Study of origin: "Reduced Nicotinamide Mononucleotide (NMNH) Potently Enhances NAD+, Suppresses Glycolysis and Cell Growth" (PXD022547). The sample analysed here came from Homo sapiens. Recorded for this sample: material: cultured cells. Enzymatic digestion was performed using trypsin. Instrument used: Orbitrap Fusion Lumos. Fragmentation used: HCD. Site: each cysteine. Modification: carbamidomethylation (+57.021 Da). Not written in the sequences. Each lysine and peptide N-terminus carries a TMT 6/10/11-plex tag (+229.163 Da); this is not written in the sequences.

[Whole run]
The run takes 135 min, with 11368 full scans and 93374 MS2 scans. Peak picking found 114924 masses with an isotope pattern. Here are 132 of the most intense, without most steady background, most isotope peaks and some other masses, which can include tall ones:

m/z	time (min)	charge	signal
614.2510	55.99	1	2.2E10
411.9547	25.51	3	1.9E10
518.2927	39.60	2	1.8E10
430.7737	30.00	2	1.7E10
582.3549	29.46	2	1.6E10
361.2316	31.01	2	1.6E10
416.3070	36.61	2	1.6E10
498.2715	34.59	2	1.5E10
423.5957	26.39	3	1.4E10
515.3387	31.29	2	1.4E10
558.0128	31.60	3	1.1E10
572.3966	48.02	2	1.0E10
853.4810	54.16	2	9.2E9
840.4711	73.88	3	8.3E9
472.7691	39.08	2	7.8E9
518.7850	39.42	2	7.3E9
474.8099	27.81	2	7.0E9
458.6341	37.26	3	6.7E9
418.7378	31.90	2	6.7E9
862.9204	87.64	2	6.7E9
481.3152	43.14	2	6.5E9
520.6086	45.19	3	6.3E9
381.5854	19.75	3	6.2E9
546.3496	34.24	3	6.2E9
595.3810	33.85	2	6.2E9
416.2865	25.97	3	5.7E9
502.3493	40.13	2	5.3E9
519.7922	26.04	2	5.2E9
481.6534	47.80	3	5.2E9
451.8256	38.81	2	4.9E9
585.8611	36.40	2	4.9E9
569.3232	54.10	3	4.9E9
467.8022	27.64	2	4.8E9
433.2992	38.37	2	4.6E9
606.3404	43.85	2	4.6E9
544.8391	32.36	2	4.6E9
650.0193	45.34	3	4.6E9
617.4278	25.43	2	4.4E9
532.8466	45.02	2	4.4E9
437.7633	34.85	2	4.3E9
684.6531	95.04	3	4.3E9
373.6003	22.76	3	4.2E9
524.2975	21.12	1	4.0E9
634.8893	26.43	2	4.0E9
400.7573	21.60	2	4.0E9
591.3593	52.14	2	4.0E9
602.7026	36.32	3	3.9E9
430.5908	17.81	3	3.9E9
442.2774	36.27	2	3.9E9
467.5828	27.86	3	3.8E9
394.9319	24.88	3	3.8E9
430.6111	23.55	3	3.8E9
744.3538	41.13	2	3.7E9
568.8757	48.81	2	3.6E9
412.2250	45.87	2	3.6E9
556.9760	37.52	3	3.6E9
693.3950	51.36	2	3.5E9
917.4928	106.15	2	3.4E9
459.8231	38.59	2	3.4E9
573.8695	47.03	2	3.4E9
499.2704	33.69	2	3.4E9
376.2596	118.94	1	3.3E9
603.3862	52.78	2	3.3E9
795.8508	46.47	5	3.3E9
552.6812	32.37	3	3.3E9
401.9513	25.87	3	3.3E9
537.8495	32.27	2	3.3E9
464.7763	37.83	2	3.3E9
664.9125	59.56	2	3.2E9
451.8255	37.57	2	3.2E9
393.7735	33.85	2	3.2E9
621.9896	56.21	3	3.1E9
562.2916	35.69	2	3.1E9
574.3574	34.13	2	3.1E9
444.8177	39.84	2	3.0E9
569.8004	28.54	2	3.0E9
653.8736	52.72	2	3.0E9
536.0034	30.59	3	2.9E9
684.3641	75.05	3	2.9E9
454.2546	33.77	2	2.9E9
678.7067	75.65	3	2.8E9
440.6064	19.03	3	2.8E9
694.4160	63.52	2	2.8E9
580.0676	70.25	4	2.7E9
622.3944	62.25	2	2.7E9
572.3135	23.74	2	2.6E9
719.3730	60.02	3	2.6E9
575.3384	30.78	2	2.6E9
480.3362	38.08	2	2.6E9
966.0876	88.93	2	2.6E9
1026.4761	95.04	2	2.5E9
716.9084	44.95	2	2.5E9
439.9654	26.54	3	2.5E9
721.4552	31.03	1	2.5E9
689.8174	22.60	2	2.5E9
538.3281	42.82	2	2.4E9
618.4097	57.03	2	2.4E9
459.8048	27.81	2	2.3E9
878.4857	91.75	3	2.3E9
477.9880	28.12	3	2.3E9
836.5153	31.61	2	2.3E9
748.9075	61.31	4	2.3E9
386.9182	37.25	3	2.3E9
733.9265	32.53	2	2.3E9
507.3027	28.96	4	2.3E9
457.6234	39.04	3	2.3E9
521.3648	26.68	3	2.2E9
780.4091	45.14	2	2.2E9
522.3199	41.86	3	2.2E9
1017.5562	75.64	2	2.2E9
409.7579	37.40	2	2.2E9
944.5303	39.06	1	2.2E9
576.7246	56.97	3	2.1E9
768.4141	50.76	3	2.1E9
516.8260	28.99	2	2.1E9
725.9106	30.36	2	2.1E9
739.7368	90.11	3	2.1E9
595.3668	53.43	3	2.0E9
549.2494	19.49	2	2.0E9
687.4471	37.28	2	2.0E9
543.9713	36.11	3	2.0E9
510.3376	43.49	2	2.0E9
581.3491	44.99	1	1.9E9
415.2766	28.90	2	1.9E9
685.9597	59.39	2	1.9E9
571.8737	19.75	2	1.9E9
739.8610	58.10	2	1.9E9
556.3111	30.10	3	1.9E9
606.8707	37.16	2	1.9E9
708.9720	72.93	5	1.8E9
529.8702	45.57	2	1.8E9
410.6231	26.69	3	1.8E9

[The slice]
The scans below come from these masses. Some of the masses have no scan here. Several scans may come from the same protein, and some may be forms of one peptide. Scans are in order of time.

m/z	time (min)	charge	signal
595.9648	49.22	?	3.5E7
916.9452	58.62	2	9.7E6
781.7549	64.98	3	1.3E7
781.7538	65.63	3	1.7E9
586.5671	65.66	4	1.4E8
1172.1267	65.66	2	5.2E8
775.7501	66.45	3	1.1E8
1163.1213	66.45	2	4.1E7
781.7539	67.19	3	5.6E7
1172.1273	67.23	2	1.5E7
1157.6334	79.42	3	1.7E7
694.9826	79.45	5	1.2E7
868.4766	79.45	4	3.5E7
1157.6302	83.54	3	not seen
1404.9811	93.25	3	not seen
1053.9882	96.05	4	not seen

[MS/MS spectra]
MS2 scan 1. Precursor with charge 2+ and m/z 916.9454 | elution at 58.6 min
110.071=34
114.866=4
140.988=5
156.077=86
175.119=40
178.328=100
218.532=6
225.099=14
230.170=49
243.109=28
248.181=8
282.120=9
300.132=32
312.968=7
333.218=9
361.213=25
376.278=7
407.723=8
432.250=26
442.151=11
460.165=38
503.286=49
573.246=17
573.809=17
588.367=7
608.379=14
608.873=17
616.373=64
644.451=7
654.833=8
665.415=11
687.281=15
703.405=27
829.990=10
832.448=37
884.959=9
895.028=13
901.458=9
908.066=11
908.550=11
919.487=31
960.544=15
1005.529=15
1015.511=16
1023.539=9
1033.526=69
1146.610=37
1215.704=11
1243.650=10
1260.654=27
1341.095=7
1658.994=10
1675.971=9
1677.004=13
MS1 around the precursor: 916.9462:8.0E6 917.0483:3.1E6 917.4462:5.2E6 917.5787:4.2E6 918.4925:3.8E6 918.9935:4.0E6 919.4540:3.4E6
Top hit: MAAISESNINLCGSH (prob. 99%)
Source protein: Transketolase (TKT, P29401)
Identified fragments:
m/z 156.077: y1
m/z 243.109: y2
m/z 300.132: y3
m/z 460.165: y4
m/z 573.246: y5
m/z 361.213: b1
m/z 432.250: b2
m/z 503.286: b3
m/z 616.373: b4
m/z 703.405: b5
m/z 832.448: b6
m/z 919.487: b7
m/z 1033.526: b8
m/z 1146.610: b9
m/z 1260.654: b10
m/z 225.099: y2-H2O
m/z 282.120: y3-H2O
m/z 442.151: y4-H2O
m/z 1015.511: b8-H2O
m/z 333.218: a1
m/z 1005.529: a8
m/z 110.071: imm. H
m/z 230.170: intact tag

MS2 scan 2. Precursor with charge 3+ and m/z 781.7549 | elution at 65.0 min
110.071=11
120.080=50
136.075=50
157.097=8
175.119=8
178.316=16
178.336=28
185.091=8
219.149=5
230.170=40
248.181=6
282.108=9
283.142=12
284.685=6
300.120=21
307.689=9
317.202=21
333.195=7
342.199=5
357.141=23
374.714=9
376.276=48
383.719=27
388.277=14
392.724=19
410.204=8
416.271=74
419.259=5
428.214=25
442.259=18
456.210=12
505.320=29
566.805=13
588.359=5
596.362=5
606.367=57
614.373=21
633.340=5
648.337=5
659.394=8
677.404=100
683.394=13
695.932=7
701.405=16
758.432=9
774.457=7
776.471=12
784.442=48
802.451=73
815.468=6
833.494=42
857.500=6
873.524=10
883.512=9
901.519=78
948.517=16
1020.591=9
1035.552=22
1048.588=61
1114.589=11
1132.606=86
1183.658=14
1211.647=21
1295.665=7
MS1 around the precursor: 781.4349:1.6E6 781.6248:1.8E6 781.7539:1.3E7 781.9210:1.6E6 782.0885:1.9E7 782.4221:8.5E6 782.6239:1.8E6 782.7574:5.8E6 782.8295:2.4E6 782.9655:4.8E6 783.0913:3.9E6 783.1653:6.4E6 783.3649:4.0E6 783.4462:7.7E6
Top hit: SVPTSTVFYPSDGVATEK (prob. 99%)
Source protein: Transketolase (TKT, P29401)
Identified fragments:
m/z 376.276: y1
m/z 505.320: y2
m/z 606.367: y3
m/z 677.404: y4
m/z 776.471: y5
m/z 833.494: y6
m/z 948.517: y7
m/z 1035.552: y8
m/z 1132.606: y9
m/z 566.805: y9 2+
m/z 1295.665: y10
m/z 648.337: y10 2+
m/z 317.202: b1
m/z 416.271: b2
m/z 614.373: b4
m/z 701.405: b5
m/z 802.451: b6
m/z 901.519: b7
m/z 1048.588: b8
m/z 1211.647: b9
m/z 588.359: y3-H2O
m/z 659.394: y4-H2O
m/z 1114.589: y9-H2O
m/z 596.362: b4-H2O
m/z 683.394: b5-H2O
m/z 784.442: b6-H2O
m/z 883.512: b7-H2O
m/z 388.277: a2
m/z 774.457: a6
m/z 873.524: a7
m/z 1020.591: a8
m/z 1183.658: a9
m/z 157.097: internal-GV
m/z 185.091: internal-PS
m/z 282.108: internal-PSD-H2O
m/z 300.120: internal-PSD
m/z 357.141: internal-PSDG
m/z 410.204: internal-VFY
m/z 456.210: internal-PSDGV
m/z 120.080: imm. F
m/z 136.075: imm. Y
m/z 230.170: intact tag

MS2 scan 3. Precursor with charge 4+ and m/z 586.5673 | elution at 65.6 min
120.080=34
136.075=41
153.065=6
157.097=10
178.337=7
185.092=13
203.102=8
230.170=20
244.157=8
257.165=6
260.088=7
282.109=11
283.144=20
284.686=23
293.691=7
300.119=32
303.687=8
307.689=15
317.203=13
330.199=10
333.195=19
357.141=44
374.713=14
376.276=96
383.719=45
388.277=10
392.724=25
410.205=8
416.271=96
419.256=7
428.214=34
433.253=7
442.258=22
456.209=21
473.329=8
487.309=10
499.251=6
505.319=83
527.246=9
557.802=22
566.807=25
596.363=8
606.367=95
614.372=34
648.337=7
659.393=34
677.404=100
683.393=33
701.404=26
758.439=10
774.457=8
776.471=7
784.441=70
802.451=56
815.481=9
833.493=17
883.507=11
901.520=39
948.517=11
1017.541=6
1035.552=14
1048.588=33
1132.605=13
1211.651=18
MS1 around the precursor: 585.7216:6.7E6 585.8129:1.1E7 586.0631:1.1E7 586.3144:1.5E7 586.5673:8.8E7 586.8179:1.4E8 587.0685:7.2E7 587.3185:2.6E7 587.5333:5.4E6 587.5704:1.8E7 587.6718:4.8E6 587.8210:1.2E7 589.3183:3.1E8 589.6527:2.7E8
Same neutral mass as scan 2, in a different charge state. The peaks in common include that scan's y4, y5, y6, y7, y8, y9, y9 2+ and y10 2+.
Top hit: SVPTSTVFYPSDGVATEK (prob. 99%)
Source protein: Transketolase (TKT, P29401)
Identified fragments:
m/z 376.276: y1
m/z 505.319: y2
m/z 606.367: y3
m/z 303.687: y3 2+
m/z 677.404: y4
m/z 776.471: y5
m/z 833.493: y6
m/z 948.517: y7
m/z 1035.552: y8
m/z 1132.605: y9
m/z 566.807: y9 2+
m/z 648.337: y10 2+
m/z 317.203: b1
m/z 416.271: b2
m/z 614.372: b4
m/z 701.404: b5
m/z 802.451: b6
m/z 901.520: b7
m/z 1048.588: b8
m/z 1211.651: b9
m/z 487.309: y2-H2O
m/z 244.157: y2-H2O 2+
m/z 659.393: y4-H2O
m/z 330.199: y4-H2O 2+
m/z 815.481: y6-H2O
m/z 1017.541: y8-H2O
m/z 557.802: y9-H2O 2+
m/z 596.363: b4-H2O
m/z 683.393: b5-H2O
m/z 784.441: b6-H2O
m/z 883.507: b7-H2O
m/z 388.277: a2
m/z 774.457: a6
m/z 157.097: internal-GV
m/z 185.092: internal-PS
m/z 260.088: internal-SDG
m/z 282.109: internal-PSD-H2O
m/z 300.119: internal-PSD
m/z 357.141: internal-PSDG
m/z 410.205: internal-VFY
m/z 456.209: internal-PSDGV
m/z 527.246: internal-PSDGVA
m/z 120.080: imm. F
m/z 136.075: imm. Y
m/z 230.170: intact tag

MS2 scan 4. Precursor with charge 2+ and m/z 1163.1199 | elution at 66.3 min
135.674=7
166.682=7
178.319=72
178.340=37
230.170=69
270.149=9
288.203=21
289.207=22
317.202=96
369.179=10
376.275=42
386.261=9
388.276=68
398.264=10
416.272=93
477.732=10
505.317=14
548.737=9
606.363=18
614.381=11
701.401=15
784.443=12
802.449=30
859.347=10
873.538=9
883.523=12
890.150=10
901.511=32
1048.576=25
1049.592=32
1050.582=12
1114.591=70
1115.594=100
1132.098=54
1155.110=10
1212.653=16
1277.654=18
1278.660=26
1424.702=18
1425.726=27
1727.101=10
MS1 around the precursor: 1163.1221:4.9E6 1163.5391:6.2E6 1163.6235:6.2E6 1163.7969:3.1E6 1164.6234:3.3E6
Against scan 3, the neutral mass is about 18.01 Da lighter. Recurring here: that scan's b2, b5, b6, b7, b8, y1, y2 and y3. Moved by the same mass: scan 3's y9 to 1114.591.
Top hit: SVPTSTVFYPSD[Dehydrated]GVATEK (prob. 60%); or SVPTSTVFYPS[Dehydrated]DGVATEK (prob. 30%); or other (prob. 10%)
Source protein: Transketolase (TKT, P29401)
Identified fragments, taking the likeliest candidate:
m/z 376.275: y1
m/z 505.317: y2
m/z 606.363: y3
m/z 1114.591: y9
m/z 1277.654: y10
m/z 317.202: b1
m/z 416.272: b2
m/z 701.401: b5
m/z 802.449: b6
m/z 901.511: b7
m/z 1048.576: b8
m/z 398.264: b2-H2O
m/z 784.443: b6-H2O
m/z 289.207: a1
m/z 388.276: a2
m/z 230.170: intact tag
m/z 1278.660: y10 isotope

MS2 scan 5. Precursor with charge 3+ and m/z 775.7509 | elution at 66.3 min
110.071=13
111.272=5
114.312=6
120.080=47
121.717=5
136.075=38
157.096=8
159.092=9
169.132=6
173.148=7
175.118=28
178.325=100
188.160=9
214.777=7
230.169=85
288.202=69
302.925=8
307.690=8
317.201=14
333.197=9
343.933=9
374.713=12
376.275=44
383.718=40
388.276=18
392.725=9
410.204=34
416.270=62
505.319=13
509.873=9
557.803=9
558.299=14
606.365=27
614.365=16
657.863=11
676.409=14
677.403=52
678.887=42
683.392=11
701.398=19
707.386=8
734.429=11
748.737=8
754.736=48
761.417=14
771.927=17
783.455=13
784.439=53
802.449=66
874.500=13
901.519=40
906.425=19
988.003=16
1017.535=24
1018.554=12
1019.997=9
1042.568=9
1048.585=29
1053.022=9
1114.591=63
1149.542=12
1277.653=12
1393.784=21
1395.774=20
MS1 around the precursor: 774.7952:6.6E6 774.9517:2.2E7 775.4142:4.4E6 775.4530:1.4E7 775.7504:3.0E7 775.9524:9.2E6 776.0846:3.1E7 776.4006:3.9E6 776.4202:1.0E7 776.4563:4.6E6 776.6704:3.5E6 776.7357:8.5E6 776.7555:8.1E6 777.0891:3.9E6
Compared with scan 3, the neutral mass is about 18.01 Da lighter. The peaks in common include scan 3's b5, b6, b7, b8, y1, y2, y3 and y4. Moved by the same mass, divided by the ion's charge: that scan's y8 to 1017.535, y9 to 1114.591, y9 2+ to 557.803.
Top hit: SVPTSTVFYPSD[Dehydrated]GVATEK (prob. 60%); or SVPTSTVFYPS[Dehydrated]DGVATEK (prob. 30%)
Source protein: Transketolase (TKT, P29401)
Identified fragments, taking the likeliest candidate:
m/z 376.275: y1
m/z 505.319: y2
m/z 606.365: y3
m/z 677.403: y4
m/z 1017.535: y8
m/z 1114.591: y9
m/z 557.803: y9 2+
m/z 1277.653: y10
m/z 317.201: b1
m/z 416.270: b2
m/z 614.365: b4
m/z 701.398: b5
m/z 802.449: b6
m/z 901.519: b7
m/z 1048.585: b8
m/z 683.392: b5-H2O
m/z 784.439: b6-H2O
m/z 388.276: a2
m/z 157.096: internal-GV
m/z 410.204: internal-VFY
m/z 120.080: imm. F
m/z 136.075: imm. Y
m/z 230.169: intact tag

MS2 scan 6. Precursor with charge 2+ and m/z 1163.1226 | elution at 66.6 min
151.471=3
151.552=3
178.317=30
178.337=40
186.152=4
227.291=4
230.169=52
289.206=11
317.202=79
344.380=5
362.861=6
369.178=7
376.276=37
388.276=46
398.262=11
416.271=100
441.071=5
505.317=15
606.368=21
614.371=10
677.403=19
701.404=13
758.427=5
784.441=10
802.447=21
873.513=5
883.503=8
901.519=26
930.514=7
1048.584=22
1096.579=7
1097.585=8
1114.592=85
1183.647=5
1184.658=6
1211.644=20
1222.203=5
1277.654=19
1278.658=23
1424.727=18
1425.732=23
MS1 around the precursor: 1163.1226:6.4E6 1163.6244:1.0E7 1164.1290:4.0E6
Relative to scan 3, this peptide measures about 18.01 Da lighter. Shared peaks include scan 3's b6, b7, b8, b9, y1, y2, y3 and y4. Moved by the same mass: scan 3's y7 to 930.514, y9 to 1114.592.
Top hit: SVPTSTVFYPSD[Dehydrated]GVATEK (prob. 80%); or SVPTSTVFYPS[Dehydrated]DGVATEK (prob. 5%); or other (prob. 15%)
Source protein: Transketolase (TKT, P29401)
Identified fragments, taking the likeliest candidate:
m/z 376.276: y1
m/z 505.317: y2
m/z 606.368: y3
m/z 677.403: y4
m/z 930.514: y7
m/z 1114.592: y9
m/z 1277.654: y10
m/z 1424.727: y11
m/z 317.202: b1
m/z 416.271: b2
m/z 614.371: b4
m/z 701.404: b5
m/z 802.447: b6
m/z 901.519: b7
m/z 1048.584: b8
m/z 1211.644: b9
m/z 1096.579: y9-H2O
m/z 398.262: b2-H2O
m/z 784.441: b6-H2O
m/z 883.503: b7-H2O
m/z 289.206: a1
m/z 388.276: a2
m/z 230.169: intact tag
m/z 1097.585: y9-H2O isotope
m/z 1278.658: y10 isotope
m/z 1425.732: y11 isotope

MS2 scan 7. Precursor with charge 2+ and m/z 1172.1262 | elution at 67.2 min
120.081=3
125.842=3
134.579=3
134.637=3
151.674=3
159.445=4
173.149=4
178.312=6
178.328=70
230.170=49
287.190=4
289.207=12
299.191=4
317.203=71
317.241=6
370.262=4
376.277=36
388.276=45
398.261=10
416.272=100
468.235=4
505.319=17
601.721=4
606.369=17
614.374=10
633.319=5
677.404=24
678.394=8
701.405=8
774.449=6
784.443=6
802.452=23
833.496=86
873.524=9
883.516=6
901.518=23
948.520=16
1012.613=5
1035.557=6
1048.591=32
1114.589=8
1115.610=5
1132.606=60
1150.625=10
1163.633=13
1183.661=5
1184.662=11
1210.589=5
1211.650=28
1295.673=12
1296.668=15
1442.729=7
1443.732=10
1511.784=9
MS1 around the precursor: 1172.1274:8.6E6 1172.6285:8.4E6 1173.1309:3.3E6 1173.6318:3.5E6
The same neutral mass as scan 3, in a different charge state, but 2 min later. Recurring here: that scan's y1, y2, y3, y4, y6, y7, y8 and y9.
Top hit: SVPTSTVFYPSDGVATEK (prob. 99%)
Source protein: Transketolase (TKT, P29401)
Identified fragments:
m/z 376.277: y1
m/z 505.319: y2
m/z 606.369: y3
m/z 677.404: y4
m/z 833.496: y6
m/z 948.520: y7
m/z 1035.557: y8
m/z 1132.606: y9
m/z 1295.673: y10
m/z 1442.729: y11
m/z 317.203: b1
m/z 416.272: b2
m/z 614.374: b4
m/z 701.405: b5
m/z 802.452: b6
m/z 901.518: b7
m/z 1048.591: b8
m/z 1211.650: b9
m/z 1114.589: y9-H2O
m/z 398.261: b2-H2O
m/z 784.443: b6-H2O
m/z 883.516: b7-H2O
m/z 289.207: a1
m/z 388.276: a2
m/z 873.524: a7
m/z 1183.661: a9
m/z 120.081: imm. F
m/z 230.170: intact tag
m/z 1296.668: y10 isotope
m/z 1443.732: y11 isotope

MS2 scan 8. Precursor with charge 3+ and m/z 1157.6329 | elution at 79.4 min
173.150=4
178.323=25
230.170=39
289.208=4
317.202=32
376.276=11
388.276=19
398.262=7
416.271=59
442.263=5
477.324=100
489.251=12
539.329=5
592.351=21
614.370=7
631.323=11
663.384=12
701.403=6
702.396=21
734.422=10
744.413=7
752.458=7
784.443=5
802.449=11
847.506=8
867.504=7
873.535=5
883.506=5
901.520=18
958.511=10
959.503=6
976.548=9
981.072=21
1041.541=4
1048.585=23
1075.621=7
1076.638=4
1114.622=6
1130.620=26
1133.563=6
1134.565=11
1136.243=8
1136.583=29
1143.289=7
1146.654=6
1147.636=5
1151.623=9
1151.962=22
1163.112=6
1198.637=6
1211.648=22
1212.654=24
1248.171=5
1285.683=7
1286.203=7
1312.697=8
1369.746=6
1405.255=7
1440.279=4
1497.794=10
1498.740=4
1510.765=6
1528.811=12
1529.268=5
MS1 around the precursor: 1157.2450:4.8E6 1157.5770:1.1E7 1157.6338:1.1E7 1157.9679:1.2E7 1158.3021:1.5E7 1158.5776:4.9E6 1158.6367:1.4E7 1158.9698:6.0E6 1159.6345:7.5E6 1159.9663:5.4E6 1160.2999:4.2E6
Compared with scan 2, this peptide measures about 1127.63 Da heavier. Recurring here: scan 2's b2, b4, b5, b6, b7, b8, b9 and y1. Moved by the same mass, divided by the ion's charge: that scan's y9 2+ to 1130.620 (y18 2+ here).
Top hit: SVPTSTVFYPSDGVATEKAVELAAN[Deamidated]TK (prob. 99%)
Source protein: Transketolase (TKT, P29401)
Identified fragments:
m/z 376.276: y1
m/z 477.324: y2
m/z 592.351: y3
m/z 663.384: y4
m/z 734.422: y5
m/z 847.506: y6
m/z 976.548: y7
m/z 1075.621: y8
m/z 1146.654: y9
m/z 752.458: y10 2+
m/z 867.504: y12 2+
m/z 981.072: y15 2+
m/z 1130.620: y18 2+
m/z 1285.683: y20 2+
m/z 317.202: b1
m/z 416.271: b2
m/z 614.370: b4
m/z 701.403: b5
m/z 802.449: b6
m/z 901.520: b7
m/z 1048.585: b8
m/z 1211.648: b9
m/z 1510.765: b12
m/z 1163.112: b18 2+
m/z 1198.637: b19 2+
m/z 1248.171: b20 2+
m/z 1312.697: b21 2+
m/z 1440.279: b24 2+
m/z 1497.794: b25 2+
m/z 398.262: b2-H2O
m/z 784.443: b6-H2O
m/z 883.506: b7-H2O
m/z 289.208: a1
m/z 388.276: a2
m/z 1151.623: prec-H2O 3+
m/z 1151.962: prec-NH3 3+
m/z 230.170: intact tag
m/z 1212.654: b9 isotope

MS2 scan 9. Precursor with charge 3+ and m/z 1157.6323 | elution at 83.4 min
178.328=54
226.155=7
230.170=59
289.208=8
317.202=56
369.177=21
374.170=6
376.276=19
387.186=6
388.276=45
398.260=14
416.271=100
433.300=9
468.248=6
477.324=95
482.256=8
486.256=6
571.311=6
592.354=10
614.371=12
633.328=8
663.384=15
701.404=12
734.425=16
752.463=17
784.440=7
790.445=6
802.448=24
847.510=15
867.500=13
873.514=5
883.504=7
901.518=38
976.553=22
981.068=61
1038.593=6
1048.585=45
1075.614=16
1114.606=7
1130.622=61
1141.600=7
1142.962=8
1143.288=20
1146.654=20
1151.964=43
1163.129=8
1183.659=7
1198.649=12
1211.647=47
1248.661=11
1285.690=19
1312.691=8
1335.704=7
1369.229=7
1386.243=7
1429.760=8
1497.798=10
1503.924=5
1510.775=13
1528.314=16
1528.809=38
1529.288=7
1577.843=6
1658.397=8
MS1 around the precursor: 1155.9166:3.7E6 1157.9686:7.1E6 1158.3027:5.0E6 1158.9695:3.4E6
The same precursor as scan 8, but 4 min later. Recurring here: scan 8's y7, y8, y9, y10 2+, y12 2+, y15 2+, y18 2+ and y20 2+.
Top hit: SVPTSTVFYPSDGVATEKAVELAAN[Deamidated]TK (prob. 99%)
Source protein: Transketolase (TKT, P29401)
Identified fragments:
m/z 376.276: y1
m/z 477.324: y2
m/z 592.354: y3
m/z 663.384: y4
m/z 734.425: y5
m/z 847.510: y6
m/z 976.553: y7
m/z 1075.614: y8
m/z 1146.654: y9
m/z 1503.924: y10
m/z 752.463: y10 2+
m/z 867.500: y12 2+
m/z 981.068: y15 2+
m/z 1038.593: y16 2+
m/z 1130.622: y18 2+
m/z 1285.690: y20 2+
m/z 1528.314: y25 2+
m/z 1577.843: y26 2+
m/z 317.202: b1
m/z 416.271: b2
m/z 614.371: b4
m/z 701.404: b5
m/z 802.448: b6
m/z 901.518: b7
m/z 1048.585: b8
m/z 1211.647: b9
m/z 1510.775: b12
m/z 1163.129: b18 2+
m/z 1198.649: b19 2+
m/z 1312.691: b21 2+
m/z 1369.229: b22 2+
m/z 1497.798: b25 2+
m/z 398.260: b2-H2O
m/z 784.440: b6-H2O
m/z 883.504: b7-H2O
m/z 289.208: a1
m/z 388.276: a2
m/z 1183.659: a9
m/z 1151.964: prec-NH3 3+
m/z 387.186: internal-PTST
m/z 486.256: internal-PTSTV
m/z 633.328: internal-PTSTVF
m/z 230.170: intact tag
m/z 1528.809: y25 2+ isotope

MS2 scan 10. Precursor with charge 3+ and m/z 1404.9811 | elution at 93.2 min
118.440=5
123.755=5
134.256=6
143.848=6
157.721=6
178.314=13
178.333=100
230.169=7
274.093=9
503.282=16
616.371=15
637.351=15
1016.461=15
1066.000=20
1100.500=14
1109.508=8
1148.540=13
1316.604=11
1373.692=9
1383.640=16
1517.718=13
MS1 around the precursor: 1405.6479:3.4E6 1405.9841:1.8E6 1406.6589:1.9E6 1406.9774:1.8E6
Top hit: MAAISESNINLCGSHCGVSIGEDGPSQM[Oxidation]ALEDLAMFR (prob. 55%); or MAAISESNINLCGSHCGVSIGEDGPSQMALEDLAM[Oxidation]FR (prob. 5%); or other (prob. 40%)
Source protein: Transketolase (TKT, P29401), if the peptide is right
Identified fragments, taking the likeliest candidate:
m/z 637.351: y5
m/z 503.282: b3
m/z 616.371: b4
m/z 1016.461: b17 2+
m/z 1066.000: b18 2+
m/z 1109.508: b19 2+
m/z 1316.604: b23 2+
m/z 1100.500: b19-H2O 2+
m/z 1383.640: prec-CH4SO 3+
m/z 230.169: intact tag

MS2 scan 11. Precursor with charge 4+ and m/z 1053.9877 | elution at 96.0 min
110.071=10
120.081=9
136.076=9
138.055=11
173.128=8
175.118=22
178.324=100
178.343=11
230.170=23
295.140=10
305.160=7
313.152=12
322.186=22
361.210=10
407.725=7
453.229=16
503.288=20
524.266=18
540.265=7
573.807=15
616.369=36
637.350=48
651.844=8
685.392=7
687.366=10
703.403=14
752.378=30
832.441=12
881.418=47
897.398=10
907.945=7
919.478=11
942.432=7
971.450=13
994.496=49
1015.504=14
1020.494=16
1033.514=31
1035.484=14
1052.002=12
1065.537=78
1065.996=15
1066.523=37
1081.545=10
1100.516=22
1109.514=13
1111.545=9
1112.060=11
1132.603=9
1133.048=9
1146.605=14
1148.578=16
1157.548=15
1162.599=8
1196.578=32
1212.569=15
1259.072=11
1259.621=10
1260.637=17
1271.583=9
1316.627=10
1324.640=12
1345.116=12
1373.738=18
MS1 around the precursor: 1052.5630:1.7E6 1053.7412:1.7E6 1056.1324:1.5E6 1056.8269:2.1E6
Relative to scan 1, the neutral mass is about 2380.05 Da heavier. The peaks in common include scan 1's b3, b4, b5, b6, b7, b8, b9 and b10.
Top hit: MAAISESNINLCGSHCGVSIGEDGPSQM[Oxidation]ALEDLAMFR (prob. 95%)
Source protein: Transketolase (TKT, P29401)
Identified fragments:
m/z 175.118: y1
m/z 322.186: y2
m/z 453.229: y3
m/z 524.266: y4
m/z 637.350: y5
m/z 752.378: y6
m/z 881.418: y7
m/z 994.496: y8
m/z 1065.537: y9
m/z 1212.569: y10
m/z 361.210: b1
m/z 503.288: b3
m/z 616.369: b4
m/z 703.403: b5
m/z 832.441: b6
m/z 919.478: b7
m/z 1033.514: b8
m/z 1146.605: b9
m/z 1260.637: b10
m/z 1373.738: b11
m/z 907.945: b15 2+
m/z 1065.996: b18 2+
m/z 1109.514: b19 2+
m/z 1259.072: b22 2+
m/z 1316.627: b23 2+
m/z 1345.116: b24 2+
m/z 305.160: y2-NH3
m/z 1148.578: y10-CH4SO
m/z 685.392: b5-H2O
m/z 1015.504: b8-H2O
m/z 1100.516: b19-H2O 2+
m/z 1157.548: b20-NH3 2+
m/z 295.140: internal-PSQ-H2O
m/z 313.152: internal-PSQ
m/z 110.071: imm. H
m/z 120.081: imm. F
m/z 230.170: intact tag

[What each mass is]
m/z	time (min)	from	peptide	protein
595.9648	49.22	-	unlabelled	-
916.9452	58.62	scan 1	MAAISESNINLCGSH	TKT
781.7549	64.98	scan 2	SVPTSTVFYPSDGVATEK	TKT
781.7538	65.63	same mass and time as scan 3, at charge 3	SVPTSTVFYPSDGVATEK	TKT
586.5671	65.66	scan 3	SVPTSTVFYPSDGVATEK	TKT
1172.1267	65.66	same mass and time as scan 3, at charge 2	SVPTSTVFYPSDGVATEK	TKT
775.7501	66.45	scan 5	SVPTSTVFYPSD[Dehydrated]GVATEK (site uncertain)	TKT
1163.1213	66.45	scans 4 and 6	SVPTSTVFYPSD[Dehydrated]GVATEK (site uncertain)	TKT
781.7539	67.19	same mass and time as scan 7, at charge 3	SVPTSTVFYPSDGVATEK	TKT
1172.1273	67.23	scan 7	SVPTSTVFYPSDGVATEK	TKT
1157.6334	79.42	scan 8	SVPTSTVFYPSDGVATEKAVELAAN[Deamidated]TK	TKT
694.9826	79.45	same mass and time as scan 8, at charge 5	SVPTSTVFYPSDGVATEKAVELAAN[Deamidated]TK	TKT
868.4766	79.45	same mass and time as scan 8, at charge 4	SVPTSTVFYPSDGVATEKAVELAAN[Deamidated]TK	TKT
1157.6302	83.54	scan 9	SVPTSTVFYPSDGVATEKAVELAAN[Deamidated]TK	TKT
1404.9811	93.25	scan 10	MAAISESNINLCGSHCGVSIGEDGPSQM[Oxidation]ALEDLAMFR (uncertain)	TKT, if the peptide is right
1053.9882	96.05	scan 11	MAAISESNINLCGSHCGVSIGEDGPSQM[Oxidation]ALEDLAMFR	TKT

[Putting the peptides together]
- Scans 1, 2, 3, 4, 5, 6, 7, 8, 9 and 11: 4 peptides of Transketolase (TKT, P29401). These scans cover residues 402-465 of its 623 residues. Scan 10 may belong here too.